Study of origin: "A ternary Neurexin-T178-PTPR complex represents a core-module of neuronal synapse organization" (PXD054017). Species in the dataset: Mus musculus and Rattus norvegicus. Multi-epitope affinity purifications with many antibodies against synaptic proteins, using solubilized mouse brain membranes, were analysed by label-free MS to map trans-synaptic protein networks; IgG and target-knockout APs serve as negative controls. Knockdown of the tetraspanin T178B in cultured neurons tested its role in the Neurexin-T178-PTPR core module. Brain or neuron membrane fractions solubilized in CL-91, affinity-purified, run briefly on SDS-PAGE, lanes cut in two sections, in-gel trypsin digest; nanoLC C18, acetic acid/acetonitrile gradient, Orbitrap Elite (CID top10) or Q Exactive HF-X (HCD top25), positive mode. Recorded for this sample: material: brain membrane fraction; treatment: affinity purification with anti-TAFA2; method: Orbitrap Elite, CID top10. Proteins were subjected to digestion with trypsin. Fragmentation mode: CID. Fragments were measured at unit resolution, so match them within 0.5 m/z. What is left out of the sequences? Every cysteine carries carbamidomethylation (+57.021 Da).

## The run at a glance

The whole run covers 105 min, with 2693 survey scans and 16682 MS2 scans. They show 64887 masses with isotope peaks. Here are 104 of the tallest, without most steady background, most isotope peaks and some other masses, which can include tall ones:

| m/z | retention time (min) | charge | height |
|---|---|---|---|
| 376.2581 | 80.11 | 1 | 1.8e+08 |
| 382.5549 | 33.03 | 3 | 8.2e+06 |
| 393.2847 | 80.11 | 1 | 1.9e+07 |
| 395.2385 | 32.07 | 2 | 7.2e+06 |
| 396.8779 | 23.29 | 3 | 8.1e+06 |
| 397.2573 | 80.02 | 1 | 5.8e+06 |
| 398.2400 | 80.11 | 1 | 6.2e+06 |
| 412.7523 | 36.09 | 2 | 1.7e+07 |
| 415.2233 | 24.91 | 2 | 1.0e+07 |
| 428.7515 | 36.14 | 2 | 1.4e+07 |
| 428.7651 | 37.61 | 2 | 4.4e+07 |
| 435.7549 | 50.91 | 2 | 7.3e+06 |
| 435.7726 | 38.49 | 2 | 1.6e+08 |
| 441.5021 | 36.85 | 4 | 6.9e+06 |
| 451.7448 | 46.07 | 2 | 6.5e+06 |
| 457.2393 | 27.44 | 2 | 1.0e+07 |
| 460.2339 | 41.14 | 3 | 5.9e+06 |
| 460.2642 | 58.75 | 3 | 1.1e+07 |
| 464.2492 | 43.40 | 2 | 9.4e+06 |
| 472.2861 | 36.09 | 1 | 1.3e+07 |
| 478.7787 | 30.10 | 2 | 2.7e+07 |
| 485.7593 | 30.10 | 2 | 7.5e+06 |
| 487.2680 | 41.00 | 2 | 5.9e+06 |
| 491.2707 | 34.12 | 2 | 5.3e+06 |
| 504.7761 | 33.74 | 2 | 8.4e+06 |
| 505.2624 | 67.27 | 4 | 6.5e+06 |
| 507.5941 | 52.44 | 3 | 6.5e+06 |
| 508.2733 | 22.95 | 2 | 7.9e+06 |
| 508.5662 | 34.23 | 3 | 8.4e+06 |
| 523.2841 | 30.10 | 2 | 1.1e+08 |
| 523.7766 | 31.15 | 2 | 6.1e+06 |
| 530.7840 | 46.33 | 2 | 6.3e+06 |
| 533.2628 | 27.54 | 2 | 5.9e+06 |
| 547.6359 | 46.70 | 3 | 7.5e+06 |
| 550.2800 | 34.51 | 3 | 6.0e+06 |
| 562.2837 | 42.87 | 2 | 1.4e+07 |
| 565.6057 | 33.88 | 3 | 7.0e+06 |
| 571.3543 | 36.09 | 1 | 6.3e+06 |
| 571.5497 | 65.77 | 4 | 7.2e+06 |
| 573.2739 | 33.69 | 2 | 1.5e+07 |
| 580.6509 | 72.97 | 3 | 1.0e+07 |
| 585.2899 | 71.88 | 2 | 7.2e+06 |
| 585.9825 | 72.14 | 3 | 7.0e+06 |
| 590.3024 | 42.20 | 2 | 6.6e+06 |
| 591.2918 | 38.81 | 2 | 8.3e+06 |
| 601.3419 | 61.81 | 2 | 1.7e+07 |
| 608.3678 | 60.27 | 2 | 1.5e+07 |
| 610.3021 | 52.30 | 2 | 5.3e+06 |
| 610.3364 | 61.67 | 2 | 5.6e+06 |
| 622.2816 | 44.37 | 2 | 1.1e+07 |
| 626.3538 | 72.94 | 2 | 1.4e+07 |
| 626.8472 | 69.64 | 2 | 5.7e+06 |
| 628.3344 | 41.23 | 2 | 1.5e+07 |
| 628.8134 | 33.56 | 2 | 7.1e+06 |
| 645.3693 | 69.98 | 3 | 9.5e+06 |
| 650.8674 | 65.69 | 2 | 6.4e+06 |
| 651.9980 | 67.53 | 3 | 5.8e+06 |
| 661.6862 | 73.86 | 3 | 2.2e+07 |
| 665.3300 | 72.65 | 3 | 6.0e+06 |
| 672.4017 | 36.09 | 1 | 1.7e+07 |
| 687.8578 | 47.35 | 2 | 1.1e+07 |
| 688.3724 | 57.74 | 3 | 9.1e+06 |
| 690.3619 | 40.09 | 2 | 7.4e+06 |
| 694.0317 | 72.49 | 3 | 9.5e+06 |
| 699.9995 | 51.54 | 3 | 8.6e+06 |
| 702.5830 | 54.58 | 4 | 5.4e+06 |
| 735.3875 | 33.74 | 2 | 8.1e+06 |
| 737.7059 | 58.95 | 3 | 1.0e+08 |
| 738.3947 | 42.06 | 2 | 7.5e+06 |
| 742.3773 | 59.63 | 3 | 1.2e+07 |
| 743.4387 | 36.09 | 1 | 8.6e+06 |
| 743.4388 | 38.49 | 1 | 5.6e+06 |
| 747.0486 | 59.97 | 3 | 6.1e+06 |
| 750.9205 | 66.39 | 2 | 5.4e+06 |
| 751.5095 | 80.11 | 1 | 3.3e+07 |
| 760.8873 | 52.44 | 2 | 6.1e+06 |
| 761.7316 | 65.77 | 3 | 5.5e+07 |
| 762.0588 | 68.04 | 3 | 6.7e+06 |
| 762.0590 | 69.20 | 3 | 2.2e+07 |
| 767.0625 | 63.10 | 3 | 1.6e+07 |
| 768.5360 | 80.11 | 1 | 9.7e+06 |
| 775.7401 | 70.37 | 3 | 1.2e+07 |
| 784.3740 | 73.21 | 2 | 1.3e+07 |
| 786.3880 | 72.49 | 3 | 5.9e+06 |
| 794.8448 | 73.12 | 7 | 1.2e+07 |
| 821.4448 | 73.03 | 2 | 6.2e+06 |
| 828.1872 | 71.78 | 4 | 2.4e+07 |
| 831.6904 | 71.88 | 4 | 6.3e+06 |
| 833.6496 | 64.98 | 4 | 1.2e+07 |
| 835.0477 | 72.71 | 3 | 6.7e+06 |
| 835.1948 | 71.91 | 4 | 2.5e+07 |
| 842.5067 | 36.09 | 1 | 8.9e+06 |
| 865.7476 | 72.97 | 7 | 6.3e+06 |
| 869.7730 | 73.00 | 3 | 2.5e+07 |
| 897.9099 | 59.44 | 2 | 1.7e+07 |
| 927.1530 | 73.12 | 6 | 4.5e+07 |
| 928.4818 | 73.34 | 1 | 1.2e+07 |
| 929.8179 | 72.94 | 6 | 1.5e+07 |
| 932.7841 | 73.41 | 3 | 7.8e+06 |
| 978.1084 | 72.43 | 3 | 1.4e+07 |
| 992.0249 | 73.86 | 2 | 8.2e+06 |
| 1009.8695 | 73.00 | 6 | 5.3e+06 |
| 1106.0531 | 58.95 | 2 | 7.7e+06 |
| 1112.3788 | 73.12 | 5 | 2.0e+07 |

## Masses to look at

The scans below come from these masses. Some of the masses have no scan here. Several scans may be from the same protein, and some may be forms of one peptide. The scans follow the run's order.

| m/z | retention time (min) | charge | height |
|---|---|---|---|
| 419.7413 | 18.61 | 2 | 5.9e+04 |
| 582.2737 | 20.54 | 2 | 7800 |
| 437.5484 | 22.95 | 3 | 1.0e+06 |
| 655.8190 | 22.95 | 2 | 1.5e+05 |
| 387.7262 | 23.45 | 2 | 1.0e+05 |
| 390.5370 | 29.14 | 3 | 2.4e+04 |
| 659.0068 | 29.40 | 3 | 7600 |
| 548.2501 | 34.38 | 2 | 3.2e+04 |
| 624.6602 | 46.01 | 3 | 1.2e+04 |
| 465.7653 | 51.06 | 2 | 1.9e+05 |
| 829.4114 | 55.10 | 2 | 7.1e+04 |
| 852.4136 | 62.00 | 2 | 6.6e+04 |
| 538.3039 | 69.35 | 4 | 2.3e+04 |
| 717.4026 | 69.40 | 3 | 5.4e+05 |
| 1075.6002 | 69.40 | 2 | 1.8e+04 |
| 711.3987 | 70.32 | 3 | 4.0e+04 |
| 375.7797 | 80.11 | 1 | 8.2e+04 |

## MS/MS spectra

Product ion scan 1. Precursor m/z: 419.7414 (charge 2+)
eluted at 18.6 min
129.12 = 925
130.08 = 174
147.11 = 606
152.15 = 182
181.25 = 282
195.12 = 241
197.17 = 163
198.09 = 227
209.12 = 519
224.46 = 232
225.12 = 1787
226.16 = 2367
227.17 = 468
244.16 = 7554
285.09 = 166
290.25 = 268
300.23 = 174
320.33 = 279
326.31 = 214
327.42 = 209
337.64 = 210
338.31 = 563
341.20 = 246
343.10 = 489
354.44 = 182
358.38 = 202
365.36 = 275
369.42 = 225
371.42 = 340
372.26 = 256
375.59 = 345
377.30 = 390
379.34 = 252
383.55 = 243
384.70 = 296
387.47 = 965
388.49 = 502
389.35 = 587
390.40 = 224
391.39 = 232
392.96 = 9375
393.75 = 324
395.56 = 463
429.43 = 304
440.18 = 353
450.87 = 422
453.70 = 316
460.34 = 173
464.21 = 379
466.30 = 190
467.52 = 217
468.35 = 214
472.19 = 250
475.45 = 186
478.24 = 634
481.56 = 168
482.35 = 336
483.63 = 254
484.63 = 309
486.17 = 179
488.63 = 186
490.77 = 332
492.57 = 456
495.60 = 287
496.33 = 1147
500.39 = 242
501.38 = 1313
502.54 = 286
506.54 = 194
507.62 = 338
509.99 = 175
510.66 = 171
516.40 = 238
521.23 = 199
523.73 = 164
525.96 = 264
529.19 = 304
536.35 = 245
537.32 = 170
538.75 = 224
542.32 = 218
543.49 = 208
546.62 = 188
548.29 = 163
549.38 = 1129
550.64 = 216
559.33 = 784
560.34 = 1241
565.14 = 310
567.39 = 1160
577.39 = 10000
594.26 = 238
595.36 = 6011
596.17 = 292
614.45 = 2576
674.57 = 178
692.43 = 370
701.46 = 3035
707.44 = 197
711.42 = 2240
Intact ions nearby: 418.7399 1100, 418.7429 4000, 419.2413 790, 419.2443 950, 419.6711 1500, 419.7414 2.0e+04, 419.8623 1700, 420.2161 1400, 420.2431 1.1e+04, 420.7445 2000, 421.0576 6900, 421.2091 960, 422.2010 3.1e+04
ID: HSISAVPK - 0.99
From: Semaphorin-6D (Sema6d, Q76KF0)
Fragment assignments: y1-H2O (129.12); y1 (147.11); b2 (225.12); y2-H2O (226.16); y2 (244.16); b3 (338.31); b5-H2O (478.24); b5 (496.33); y5 (501.38); y5 M+1 (502.54); a6 (567.39); b6-H2O (577.39); b6 (595.36); b6 M+1 (596.17); y6 (614.45); b7 (692.43); y7 (701.46)

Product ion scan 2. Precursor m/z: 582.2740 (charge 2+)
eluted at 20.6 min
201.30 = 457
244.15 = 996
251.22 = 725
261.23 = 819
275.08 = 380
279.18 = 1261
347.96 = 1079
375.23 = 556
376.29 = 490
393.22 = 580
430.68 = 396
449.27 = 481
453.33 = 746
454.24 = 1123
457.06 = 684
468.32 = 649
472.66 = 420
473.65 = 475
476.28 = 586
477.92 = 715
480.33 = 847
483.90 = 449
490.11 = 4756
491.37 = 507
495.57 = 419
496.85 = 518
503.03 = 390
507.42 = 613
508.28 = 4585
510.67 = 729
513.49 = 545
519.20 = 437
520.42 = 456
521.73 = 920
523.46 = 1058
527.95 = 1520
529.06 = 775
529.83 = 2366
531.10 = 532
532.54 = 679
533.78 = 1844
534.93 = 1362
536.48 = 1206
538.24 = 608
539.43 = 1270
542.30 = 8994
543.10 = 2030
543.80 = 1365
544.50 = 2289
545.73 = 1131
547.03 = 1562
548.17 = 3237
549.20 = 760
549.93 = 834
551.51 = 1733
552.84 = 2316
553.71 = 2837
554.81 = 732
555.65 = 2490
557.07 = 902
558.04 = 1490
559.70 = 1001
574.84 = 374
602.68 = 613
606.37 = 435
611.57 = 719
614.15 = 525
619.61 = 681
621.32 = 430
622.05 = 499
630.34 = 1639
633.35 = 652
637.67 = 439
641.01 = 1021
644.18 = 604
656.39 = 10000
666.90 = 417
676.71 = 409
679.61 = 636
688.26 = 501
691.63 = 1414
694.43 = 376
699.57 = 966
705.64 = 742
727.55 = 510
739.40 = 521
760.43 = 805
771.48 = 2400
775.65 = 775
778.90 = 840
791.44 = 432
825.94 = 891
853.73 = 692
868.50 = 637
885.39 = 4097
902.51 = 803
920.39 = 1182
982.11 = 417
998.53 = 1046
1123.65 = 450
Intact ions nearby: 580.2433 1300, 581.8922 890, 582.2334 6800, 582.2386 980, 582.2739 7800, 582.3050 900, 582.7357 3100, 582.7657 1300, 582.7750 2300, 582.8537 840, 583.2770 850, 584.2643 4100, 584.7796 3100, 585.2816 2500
ID: [+27.9949]-HLNDPNSNPK - 0.85 or something else - 0.15
From: Semaphorin-6D (Sema6d, Q76KF0)
Fragment assignments: y2 (244.15); a2 (251.22); b2-H2O (261.23); b2 (279.18); b3-H2O (375.23); b3 (393.22); a4 (480.33); b4-H2O (490.11); b4 (508.28); y5-NH3 (542.30); y5-NH3 M+1 (543.10); y6 (656.39); y7 (771.48); y8-NH3 (868.50); y8 (885.39); b8-H2O (902.51); b8 (920.39); y9 (998.53)

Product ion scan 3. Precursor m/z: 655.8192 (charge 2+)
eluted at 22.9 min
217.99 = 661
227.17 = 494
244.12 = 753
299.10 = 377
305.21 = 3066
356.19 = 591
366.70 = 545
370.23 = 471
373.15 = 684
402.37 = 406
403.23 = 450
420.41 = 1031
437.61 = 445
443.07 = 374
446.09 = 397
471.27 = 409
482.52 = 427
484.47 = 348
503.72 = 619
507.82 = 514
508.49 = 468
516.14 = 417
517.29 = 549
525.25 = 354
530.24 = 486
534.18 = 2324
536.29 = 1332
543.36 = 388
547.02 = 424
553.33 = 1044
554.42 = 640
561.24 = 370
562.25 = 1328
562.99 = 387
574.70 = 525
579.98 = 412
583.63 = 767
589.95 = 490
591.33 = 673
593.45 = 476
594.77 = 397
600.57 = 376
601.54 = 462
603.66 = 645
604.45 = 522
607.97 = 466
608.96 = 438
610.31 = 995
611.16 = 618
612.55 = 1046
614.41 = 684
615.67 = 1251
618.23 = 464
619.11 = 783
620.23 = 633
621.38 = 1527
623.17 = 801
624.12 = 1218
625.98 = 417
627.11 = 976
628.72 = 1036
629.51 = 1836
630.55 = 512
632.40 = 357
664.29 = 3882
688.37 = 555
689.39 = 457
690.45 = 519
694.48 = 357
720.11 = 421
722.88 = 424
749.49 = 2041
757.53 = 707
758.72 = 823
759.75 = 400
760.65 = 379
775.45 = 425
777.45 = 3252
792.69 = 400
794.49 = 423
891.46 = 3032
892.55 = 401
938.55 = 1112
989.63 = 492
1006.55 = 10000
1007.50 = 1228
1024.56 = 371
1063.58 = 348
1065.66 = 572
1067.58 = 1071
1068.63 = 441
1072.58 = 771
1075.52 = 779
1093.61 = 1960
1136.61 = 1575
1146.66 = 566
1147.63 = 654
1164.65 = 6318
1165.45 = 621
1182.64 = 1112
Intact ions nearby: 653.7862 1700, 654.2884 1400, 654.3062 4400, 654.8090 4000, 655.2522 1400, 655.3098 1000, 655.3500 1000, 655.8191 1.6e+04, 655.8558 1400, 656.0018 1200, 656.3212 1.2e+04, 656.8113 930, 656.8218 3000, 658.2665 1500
ID: SREYQLNDSAK - 0.99
From: Guanine nucleotide-binding protein G(o) subunit alpha (Gnao1, P18872)
Fragment assignments: b2-NH3 (227.17); b2 (244.12); y3 (305.21); b3-NH3 (356.19); y4-NH3 (403.23); y4 (420.41); y5-NH3 (517.29); y5 or y9(2+) (534.18); b4 (536.29); y10(2+) (612.55); b5 (664.29); a6 (749.49); y7-H2O (757.53); y7 (775.45); b6 (777.45); b7 (891.46); b7 M+1 (892.55); y8 (938.55); b8 (1006.55); b8 M+1 (1007.50); y9 (1067.58); y9 M+1 (1068.63); b9-H2O (1075.52); b9 (1093.61); a10 (1136.61); b10-H2O (1146.66); b10-NH3 (1147.63); b10 (1164.65)

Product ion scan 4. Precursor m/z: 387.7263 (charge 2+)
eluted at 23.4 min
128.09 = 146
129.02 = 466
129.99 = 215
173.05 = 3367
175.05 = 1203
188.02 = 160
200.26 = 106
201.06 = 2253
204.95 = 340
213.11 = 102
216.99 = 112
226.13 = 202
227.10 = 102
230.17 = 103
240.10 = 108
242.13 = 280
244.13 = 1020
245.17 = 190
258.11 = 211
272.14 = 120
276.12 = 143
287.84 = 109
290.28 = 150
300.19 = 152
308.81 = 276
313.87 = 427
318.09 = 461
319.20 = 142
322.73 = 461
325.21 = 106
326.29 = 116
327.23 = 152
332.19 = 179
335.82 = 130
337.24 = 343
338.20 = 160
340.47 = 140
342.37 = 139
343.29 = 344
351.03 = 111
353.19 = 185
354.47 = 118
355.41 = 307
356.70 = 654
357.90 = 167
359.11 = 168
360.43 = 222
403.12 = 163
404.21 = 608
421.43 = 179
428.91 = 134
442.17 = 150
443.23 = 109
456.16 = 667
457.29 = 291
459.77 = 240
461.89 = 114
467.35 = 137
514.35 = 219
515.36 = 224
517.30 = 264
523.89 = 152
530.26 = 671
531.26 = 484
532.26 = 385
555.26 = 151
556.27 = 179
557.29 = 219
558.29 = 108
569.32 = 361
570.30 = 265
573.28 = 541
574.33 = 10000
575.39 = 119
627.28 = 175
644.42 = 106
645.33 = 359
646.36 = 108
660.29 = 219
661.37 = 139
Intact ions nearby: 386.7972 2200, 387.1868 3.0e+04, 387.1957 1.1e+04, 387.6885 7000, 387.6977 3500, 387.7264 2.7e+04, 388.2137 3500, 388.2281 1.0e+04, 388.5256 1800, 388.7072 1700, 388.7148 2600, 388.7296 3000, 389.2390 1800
ID: TVGLQTR - 0.20 or [+27.9949]-TARSALK - 0.15 or T[+27.9949]ARSALK - 0.10 or LSGLQTR - 0.05 or something else - 0.50
Fragment assignments under the best match: a2 (173.05); y1 (175.05); b2 (201.06); y3 (404.21); y4 (517.30); y5-NH3 (557.29); y5-NH3 M+1 (558.29); y5 (574.33); y5 M+1 (575.39)

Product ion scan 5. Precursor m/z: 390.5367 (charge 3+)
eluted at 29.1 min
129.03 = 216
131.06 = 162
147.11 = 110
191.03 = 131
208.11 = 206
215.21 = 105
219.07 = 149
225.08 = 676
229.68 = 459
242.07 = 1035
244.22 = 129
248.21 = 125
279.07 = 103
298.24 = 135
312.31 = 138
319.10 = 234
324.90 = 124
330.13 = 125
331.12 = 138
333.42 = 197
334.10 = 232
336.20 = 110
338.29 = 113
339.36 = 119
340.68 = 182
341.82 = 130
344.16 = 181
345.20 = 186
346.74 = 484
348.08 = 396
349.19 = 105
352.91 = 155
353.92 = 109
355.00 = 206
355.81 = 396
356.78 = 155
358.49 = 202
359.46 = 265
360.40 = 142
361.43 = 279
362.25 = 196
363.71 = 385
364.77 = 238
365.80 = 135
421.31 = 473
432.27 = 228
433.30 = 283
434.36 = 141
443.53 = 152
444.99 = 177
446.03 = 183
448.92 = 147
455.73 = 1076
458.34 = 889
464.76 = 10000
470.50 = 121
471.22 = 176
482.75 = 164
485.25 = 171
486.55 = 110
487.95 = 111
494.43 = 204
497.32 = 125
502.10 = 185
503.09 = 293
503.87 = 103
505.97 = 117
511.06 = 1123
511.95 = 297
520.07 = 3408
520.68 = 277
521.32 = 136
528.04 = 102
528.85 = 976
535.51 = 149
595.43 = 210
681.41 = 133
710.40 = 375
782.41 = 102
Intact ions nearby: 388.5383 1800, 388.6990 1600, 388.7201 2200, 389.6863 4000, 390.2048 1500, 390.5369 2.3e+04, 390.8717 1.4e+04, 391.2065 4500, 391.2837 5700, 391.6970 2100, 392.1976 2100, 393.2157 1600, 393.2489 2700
ID: LQSMDHPLTK - 0.99
From: Semaphorin-6D (Sema6d, Q76KF0)
Fragment assignments: y1-H2O (129.03); b2-NH3 (225.08); y4(2+) (229.68); b2 (242.07); y6(2+) (355.81); y3 (361.43); y7(2+) (421.31); y8-H2O(2+) (455.73); y4 (458.34); y8(2+) (464.76); y9-H2O(2+) (520.07); y9(2+) (528.85); y5 (595.43); y6 (710.40)

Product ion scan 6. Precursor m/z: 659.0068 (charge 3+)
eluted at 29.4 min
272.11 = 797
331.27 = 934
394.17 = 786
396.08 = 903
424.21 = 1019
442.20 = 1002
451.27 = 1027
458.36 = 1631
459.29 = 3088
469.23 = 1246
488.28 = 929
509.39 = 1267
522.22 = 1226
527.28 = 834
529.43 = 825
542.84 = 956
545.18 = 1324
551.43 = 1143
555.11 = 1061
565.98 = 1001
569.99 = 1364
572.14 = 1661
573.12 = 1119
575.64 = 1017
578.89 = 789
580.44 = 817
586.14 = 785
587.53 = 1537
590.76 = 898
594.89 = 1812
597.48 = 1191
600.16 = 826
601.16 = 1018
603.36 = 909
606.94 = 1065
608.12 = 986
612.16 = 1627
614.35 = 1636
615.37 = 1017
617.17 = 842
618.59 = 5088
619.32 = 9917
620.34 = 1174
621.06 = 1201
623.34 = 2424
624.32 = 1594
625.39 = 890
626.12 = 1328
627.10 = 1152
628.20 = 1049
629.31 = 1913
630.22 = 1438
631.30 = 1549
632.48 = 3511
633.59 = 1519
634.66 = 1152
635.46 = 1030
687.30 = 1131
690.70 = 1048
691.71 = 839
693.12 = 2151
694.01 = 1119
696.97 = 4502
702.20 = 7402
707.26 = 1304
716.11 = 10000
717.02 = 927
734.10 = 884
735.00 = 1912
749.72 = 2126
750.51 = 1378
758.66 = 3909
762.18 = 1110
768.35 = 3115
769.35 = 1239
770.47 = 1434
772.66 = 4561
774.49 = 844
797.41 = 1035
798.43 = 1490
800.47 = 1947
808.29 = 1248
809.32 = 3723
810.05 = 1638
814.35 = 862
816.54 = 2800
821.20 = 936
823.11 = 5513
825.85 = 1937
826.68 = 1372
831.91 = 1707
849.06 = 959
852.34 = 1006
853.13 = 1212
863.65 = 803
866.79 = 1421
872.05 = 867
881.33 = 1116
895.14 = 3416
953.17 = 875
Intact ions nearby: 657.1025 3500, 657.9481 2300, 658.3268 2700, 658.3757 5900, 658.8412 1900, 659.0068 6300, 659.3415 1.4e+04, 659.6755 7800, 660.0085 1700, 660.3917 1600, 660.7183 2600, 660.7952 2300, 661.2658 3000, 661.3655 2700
ID: PNFTIVDNKDNTAGIVTR - 0.55 or something else - 0.45
From: Cadherin-9 (Cdh9, P70407), if the peptide is right
Fragment assignments: b7(2+) (394.17); y4 (488.28); y11(2+) (594.89); y13(2+) (702.20); b13(2+) (716.11); y14(2+) (758.66); y15(2+) (809.32)

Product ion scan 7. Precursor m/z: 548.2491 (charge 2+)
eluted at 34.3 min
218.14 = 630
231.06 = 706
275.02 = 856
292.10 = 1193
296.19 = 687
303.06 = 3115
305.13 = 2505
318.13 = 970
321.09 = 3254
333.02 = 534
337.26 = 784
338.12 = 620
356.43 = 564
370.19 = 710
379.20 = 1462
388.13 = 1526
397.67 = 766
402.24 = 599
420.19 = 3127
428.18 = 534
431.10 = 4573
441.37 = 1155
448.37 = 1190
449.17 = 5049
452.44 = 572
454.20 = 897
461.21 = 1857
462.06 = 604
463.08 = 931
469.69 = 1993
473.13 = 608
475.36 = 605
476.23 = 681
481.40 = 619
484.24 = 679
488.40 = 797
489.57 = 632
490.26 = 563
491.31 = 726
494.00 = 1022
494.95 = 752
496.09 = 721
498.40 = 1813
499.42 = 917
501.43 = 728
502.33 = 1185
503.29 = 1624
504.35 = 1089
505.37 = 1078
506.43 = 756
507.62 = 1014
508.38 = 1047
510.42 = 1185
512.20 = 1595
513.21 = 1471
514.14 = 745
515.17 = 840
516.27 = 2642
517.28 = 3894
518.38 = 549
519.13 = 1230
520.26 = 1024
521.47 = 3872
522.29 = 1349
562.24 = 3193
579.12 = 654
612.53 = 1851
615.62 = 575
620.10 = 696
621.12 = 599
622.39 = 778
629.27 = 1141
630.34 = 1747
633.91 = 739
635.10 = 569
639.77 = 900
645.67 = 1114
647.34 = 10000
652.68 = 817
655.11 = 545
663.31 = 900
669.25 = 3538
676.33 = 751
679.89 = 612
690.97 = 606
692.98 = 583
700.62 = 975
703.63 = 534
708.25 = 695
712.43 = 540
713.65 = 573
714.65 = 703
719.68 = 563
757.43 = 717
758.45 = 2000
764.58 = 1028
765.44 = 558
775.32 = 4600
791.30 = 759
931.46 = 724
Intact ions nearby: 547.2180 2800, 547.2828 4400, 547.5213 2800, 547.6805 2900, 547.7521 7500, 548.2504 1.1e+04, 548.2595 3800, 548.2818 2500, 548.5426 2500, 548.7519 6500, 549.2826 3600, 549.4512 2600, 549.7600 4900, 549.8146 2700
Compared with scan 3, the neutral mass is about 215.14 Da lighter. The peaks in common include scan 3's y3, y4 and y7. Shifted by that mass: scan 3's b4 to 321.09 (b2 here), b5 to 449.17 (b3 here), b6 to 562.24 (b4 here), b7 to 676.33 (b5 here), b8 to 791.30 (b6 here).
ID: [+27.9949]-EYQLNDSAK - 0.85 or something else - 0.15
From: Guanine nucleotide-binding protein G(o) subunit alpha (Gnao1, P18872)
Fragment assignments: y2 (218.14); b2-H2O (303.06); y3 (305.13); b2 (321.09); y4-H2O (402.24); y4 (420.19); b3-H2O (431.10); b3 (449.17); y8(2+) (469.69); y5-H2O (516.27); b4 (562.24); y6-H2O (629.27); y6-NH3 (630.34); y6 (647.34); b5 (676.33); y7-H2O (757.43); y7 (775.32); b6 (791.30)

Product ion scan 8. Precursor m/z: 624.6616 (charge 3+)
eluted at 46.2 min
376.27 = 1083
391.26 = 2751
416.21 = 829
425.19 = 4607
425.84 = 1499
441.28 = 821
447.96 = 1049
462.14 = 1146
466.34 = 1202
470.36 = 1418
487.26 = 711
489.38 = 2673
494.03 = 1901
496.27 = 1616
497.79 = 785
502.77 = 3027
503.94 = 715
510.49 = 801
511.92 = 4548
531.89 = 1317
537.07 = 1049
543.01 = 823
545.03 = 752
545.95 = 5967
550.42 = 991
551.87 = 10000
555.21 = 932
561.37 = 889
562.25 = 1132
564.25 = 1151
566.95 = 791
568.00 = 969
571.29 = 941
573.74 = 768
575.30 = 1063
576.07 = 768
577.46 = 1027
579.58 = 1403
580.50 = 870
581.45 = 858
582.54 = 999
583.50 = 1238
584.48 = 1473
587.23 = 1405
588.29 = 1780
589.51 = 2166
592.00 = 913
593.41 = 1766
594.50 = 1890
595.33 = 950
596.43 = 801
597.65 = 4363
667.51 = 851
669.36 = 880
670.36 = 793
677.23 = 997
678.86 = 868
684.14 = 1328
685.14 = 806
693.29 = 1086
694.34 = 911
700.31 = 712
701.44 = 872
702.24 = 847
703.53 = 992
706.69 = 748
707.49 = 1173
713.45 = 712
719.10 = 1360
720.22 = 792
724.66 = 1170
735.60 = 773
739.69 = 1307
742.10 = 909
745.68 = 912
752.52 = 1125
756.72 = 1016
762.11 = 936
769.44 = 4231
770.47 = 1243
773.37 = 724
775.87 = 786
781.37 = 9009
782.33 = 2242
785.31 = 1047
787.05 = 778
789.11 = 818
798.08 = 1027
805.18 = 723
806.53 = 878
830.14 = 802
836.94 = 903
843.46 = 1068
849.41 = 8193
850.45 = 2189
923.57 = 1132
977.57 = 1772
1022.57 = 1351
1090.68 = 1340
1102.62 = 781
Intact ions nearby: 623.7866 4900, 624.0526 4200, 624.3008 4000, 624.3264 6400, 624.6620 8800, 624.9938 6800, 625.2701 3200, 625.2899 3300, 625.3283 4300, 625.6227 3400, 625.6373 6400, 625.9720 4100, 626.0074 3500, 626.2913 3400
ID: RVDVPTTPGVPM[+15.9949]TSLER with an M+1 precursor - 0.98
From: Semaphorin-6D (Sema6d, Q76KF0)
Fragment assignments: b4 (470.36); y4-NH3 (487.26); b10-H2O(2+) or y9(2+) (502.77); b10(2+) (511.92); y10(2+) (551.87); y13(2+) (701.44); y6 (752.52); b7 (769.44); b7 M+1 (770.47); y7 (849.41); y7 M+1 (850.45); b9 (923.57); b10 (1022.57); y10 (1102.62)

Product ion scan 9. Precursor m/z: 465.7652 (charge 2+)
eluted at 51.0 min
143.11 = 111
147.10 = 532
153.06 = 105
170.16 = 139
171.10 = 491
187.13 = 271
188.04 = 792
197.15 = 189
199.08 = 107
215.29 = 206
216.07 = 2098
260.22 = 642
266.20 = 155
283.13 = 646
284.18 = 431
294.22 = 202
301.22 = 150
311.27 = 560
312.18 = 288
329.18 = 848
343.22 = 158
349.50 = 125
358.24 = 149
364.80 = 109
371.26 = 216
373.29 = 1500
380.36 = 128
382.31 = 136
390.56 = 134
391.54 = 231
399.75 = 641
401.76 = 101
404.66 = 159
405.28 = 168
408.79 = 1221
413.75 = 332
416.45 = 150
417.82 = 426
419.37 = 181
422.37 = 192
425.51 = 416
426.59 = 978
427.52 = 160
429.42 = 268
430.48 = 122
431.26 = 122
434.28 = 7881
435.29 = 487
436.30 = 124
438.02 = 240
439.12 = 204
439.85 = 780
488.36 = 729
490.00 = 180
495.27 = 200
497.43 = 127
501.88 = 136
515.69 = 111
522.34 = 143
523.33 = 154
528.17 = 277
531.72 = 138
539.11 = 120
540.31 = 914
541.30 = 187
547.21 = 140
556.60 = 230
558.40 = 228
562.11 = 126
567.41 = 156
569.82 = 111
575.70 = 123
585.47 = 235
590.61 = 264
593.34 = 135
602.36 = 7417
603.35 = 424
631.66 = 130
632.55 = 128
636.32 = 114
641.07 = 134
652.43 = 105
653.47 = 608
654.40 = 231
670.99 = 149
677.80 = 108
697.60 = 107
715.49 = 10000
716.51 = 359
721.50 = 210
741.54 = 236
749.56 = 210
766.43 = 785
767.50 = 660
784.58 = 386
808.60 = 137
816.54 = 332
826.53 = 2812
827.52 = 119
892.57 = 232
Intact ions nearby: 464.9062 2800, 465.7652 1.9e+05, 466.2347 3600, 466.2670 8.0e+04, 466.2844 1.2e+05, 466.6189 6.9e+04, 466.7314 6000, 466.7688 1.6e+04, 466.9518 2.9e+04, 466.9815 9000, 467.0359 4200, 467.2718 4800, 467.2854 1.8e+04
ID: NTLNDLLK - 0.99
From: Semaphorin-6D (Sema6d, Q76KF0)
Fragment assignments: y1 (147.10); a2 (188.04); b2 (216.07); y2 (260.22); b3-H2O (311.27); b3 (329.18); y3 (373.29); y7(2+) (408.79); y4 (488.36); b5-H2O (540.31); b5 (558.40); y5 (602.36); y5 M+1 (603.35); y6 (715.49); y6 M+1 (716.51); b7-H2O (766.43); y7 (816.54)

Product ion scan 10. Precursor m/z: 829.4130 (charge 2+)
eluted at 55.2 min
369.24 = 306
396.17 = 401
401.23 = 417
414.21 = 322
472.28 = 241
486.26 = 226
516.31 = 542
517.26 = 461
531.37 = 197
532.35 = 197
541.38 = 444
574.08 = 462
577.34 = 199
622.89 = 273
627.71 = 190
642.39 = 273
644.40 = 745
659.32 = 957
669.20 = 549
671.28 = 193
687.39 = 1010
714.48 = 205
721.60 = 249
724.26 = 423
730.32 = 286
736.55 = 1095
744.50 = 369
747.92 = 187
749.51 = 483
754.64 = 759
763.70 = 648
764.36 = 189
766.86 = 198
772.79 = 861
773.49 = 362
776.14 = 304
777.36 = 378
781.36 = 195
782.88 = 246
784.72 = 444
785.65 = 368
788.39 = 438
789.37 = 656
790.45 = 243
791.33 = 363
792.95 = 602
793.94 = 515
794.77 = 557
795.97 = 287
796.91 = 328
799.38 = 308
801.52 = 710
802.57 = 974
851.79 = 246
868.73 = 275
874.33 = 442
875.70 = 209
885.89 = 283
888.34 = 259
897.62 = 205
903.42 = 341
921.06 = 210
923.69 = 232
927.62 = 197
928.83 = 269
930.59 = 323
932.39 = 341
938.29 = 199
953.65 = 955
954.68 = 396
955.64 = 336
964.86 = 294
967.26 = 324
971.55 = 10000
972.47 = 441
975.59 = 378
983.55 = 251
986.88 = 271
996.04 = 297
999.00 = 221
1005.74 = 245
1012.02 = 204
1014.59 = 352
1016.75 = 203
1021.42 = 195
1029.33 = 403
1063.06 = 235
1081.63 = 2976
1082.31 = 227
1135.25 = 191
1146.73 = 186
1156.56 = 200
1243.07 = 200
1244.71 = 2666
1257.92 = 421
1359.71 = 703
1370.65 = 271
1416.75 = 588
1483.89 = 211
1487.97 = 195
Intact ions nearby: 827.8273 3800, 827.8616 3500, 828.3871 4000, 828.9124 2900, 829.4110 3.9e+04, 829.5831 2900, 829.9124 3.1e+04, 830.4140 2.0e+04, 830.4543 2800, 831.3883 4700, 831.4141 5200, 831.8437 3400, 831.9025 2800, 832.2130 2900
ID: not identified

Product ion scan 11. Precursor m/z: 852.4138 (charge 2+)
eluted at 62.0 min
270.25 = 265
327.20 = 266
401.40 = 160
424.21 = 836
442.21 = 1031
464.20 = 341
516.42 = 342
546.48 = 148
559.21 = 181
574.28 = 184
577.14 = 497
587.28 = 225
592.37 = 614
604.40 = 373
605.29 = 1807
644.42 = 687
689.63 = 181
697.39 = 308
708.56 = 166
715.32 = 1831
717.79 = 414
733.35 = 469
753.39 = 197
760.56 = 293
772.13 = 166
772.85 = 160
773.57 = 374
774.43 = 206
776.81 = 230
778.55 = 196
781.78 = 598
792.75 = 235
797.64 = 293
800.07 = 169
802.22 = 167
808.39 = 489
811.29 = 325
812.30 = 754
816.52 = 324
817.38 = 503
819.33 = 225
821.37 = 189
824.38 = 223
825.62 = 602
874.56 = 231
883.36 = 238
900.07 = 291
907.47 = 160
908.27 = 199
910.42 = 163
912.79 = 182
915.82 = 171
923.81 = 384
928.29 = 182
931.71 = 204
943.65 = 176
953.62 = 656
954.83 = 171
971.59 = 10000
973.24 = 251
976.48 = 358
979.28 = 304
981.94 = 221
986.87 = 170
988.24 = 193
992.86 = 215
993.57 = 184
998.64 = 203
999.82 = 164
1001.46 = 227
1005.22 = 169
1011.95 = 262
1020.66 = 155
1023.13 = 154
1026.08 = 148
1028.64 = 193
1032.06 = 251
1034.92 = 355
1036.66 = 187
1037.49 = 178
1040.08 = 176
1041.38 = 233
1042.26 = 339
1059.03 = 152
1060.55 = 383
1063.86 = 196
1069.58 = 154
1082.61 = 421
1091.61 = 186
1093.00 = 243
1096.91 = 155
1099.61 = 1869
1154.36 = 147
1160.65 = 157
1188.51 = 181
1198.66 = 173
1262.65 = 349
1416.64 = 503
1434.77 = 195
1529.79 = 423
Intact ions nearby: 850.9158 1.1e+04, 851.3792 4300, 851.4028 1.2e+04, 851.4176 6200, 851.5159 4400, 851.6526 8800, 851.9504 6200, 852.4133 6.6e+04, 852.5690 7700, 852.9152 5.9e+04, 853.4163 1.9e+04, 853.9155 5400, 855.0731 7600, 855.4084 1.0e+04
ID: [+27.9949]-IGAGDYQPTEQDILR - 0.85 or something else - 0.15
From: Guanine nucleotide-binding protein G(o) subunit alpha (Gnao1, P18872)
Fragment assignments: b4 (327.20); b5-H2O (424.21); b5 (442.21); y4 (516.42); b6-H2O (587.28); b6 (605.29); y5 (644.42); b7-H2O (715.32); b7 (733.35); y6 (773.57); y6 M+1 (774.43); b8-H2O (812.30); y7 (874.56); y8-H2O (953.62); y8 (971.59); b10 (1060.55); y9-NH3 (1082.61); y9 (1099.61); y10 (1262.65); b13 (1416.64); b14 (1529.79)

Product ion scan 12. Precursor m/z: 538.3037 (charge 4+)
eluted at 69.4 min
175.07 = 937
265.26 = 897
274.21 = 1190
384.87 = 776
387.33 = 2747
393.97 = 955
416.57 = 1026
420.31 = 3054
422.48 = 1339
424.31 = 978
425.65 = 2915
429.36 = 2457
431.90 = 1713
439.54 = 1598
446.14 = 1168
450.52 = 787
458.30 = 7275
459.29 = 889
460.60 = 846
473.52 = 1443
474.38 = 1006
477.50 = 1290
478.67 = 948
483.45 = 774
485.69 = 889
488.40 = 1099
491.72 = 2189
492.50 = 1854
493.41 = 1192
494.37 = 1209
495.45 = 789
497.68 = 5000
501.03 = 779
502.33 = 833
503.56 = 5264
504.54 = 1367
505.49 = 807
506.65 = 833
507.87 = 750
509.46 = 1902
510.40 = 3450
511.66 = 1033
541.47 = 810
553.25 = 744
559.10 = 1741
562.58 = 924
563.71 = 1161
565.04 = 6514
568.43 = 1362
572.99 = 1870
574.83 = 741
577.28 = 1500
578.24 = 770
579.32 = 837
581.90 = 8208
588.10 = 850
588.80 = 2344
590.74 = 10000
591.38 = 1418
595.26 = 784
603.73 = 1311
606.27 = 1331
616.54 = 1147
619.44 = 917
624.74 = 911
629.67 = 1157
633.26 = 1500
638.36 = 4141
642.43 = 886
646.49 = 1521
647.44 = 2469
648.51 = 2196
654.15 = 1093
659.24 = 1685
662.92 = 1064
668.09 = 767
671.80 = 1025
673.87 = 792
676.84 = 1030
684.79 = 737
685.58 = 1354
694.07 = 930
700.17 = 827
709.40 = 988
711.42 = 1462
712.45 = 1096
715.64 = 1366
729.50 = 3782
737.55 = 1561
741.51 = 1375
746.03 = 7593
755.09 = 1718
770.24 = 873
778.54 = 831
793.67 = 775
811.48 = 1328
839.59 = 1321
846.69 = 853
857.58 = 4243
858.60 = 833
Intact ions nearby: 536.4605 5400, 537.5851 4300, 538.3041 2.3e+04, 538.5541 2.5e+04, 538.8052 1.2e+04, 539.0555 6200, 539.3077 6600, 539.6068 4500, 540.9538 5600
ID: QYKPVVYSNTIQSLAAIVR - 0.99
From: Guanine nucleotide-binding protein G(o) subunit alpha (Gnao1, P18872)
Fragment assignments: y1 (175.07); y2 (274.21); y3 (387.33); b3 (420.31); y4 (458.30); y4 M+1 (459.29); b8(2+) (483.45); b10-H2O(2+) (581.90); b10(2+) (590.74); b11-H2O(2+) (638.36); y6 (642.43); b11(2+) (647.44); b12(2+) or y7-H2O (711.42); y7 (729.50); b13-H2O(2+) (746.03); b13(2+) (755.09); b14(2+) (811.48); y8-H2O (839.59); y8 (857.58); y8 M+1 (858.60)

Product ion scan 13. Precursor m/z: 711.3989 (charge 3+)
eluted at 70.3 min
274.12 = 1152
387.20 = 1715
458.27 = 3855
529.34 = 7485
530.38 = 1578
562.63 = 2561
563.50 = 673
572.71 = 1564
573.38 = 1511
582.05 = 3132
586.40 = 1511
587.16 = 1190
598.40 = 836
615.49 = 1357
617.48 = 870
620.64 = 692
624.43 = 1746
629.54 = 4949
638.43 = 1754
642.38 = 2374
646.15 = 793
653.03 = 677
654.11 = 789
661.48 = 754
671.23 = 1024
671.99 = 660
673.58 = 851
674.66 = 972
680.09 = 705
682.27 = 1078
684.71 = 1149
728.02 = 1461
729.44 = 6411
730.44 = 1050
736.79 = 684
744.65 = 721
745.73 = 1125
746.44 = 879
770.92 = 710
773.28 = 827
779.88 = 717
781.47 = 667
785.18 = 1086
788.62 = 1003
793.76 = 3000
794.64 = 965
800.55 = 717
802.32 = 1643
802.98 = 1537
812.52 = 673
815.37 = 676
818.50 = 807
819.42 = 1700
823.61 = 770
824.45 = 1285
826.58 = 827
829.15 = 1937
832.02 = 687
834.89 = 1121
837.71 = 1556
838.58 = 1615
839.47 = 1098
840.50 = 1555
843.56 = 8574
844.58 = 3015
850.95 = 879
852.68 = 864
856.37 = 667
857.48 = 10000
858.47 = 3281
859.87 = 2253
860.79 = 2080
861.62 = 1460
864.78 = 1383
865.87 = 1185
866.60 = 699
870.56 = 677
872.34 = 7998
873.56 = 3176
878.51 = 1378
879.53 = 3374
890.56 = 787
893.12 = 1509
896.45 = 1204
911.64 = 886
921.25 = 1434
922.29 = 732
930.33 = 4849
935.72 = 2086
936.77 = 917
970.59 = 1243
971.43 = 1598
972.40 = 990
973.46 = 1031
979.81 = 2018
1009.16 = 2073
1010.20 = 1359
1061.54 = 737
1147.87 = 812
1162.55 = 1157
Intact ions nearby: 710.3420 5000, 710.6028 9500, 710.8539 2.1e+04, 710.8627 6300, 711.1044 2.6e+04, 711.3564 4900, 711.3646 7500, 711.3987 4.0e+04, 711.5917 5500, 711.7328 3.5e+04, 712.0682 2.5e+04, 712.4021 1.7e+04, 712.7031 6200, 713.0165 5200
ID: QYKPVVYS[-18.0106]NTIQSLAAIVR - 0.45 or QYKPVVYSNT[-18.0106]IQSLAAIVR - 0.40 or something else - 0.15
From: Guanine nucleotide-binding protein G(o) subunit alpha (Gnao1, P18872)
Fragment assignments under the best match: y2 (274.12); y3 (387.20); y4 (458.27); y5 (529.34); y5 M+1 (530.38); b10(2+) (582.05); y6-H2O (624.43); b11-H2O(2+) (629.54); b11(2+) (638.43); y6 (642.38); y7 (729.44); y7 M+1 (730.44); b13-H2O(2+) (736.79); b14(2+) (802.32); y8-NH3 (840.50); y8 (857.48); y8 M+1 (858.47); b7 (878.51); y17(2+) or b17-H2O(2+) (921.25); b17(2+) (930.33); y9 (970.59); b9 (1061.54); b10 (1162.55)

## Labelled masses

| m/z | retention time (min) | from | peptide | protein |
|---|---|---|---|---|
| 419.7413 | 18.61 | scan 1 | HSISAVPK | Sema6d |
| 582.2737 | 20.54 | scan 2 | [+27.9949]-HLNDPNSNPK | Sema6d |
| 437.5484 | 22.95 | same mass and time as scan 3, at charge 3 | SREYQLNDSAK | Gnao1 |
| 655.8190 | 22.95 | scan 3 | SREYQLNDSAK | Gnao1 |
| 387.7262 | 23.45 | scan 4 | TVGLQTR (only a guess) | - |
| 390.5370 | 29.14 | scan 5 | LQSMDHPLTK | Sema6d |
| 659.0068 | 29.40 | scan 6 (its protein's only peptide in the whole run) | PNFTIVDNKDNTAGIVTR (uncertain) | Cdh9, if the peptide is right (rests on one peptide) |
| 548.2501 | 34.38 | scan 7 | [+27.9949]-EYQLNDSAK | Gnao1 |
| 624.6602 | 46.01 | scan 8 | RVDVPTTPGVPM[+15.9949]TSLER with an M+1 precursor | Sema6d |
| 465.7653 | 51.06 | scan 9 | NTLNDLLK | Sema6d |
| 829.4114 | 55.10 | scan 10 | unknown | - |
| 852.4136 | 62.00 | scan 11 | [+27.9949]-IGAGDYQPTEQDILR | Gnao1 |
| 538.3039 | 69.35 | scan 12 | QYKPVVYSNTIQSLAAIVR | Gnao1 |
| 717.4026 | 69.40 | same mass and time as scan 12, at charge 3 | QYKPVVYSNTIQSLAAIVR | Gnao1 |
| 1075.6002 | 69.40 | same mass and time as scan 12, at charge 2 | QYKPVVYSNTIQSLAAIVR | Gnao1 |
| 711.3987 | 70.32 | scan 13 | QYKPVVYS[-18.0106]NTIQSLAAIVR (site uncertain) | Gnao1 |
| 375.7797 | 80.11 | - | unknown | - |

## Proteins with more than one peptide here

- Scans 1, 2, 5, 8 and 9: 5 peptides of Semaphorin-6D (Sema6d, Q76KF0). These scans cover residues 853-862, 877-894, 944-960 and 972-979 of its 1073 residues.
- Scans 3, 7, 11, 12 and 13: 4 peptides of Guanine nucleotide-binding protein G(o) subunit alpha (Gnao1, P18872). These scans cover residues 68-86, 144-154 and 163-177 of its 354 residues.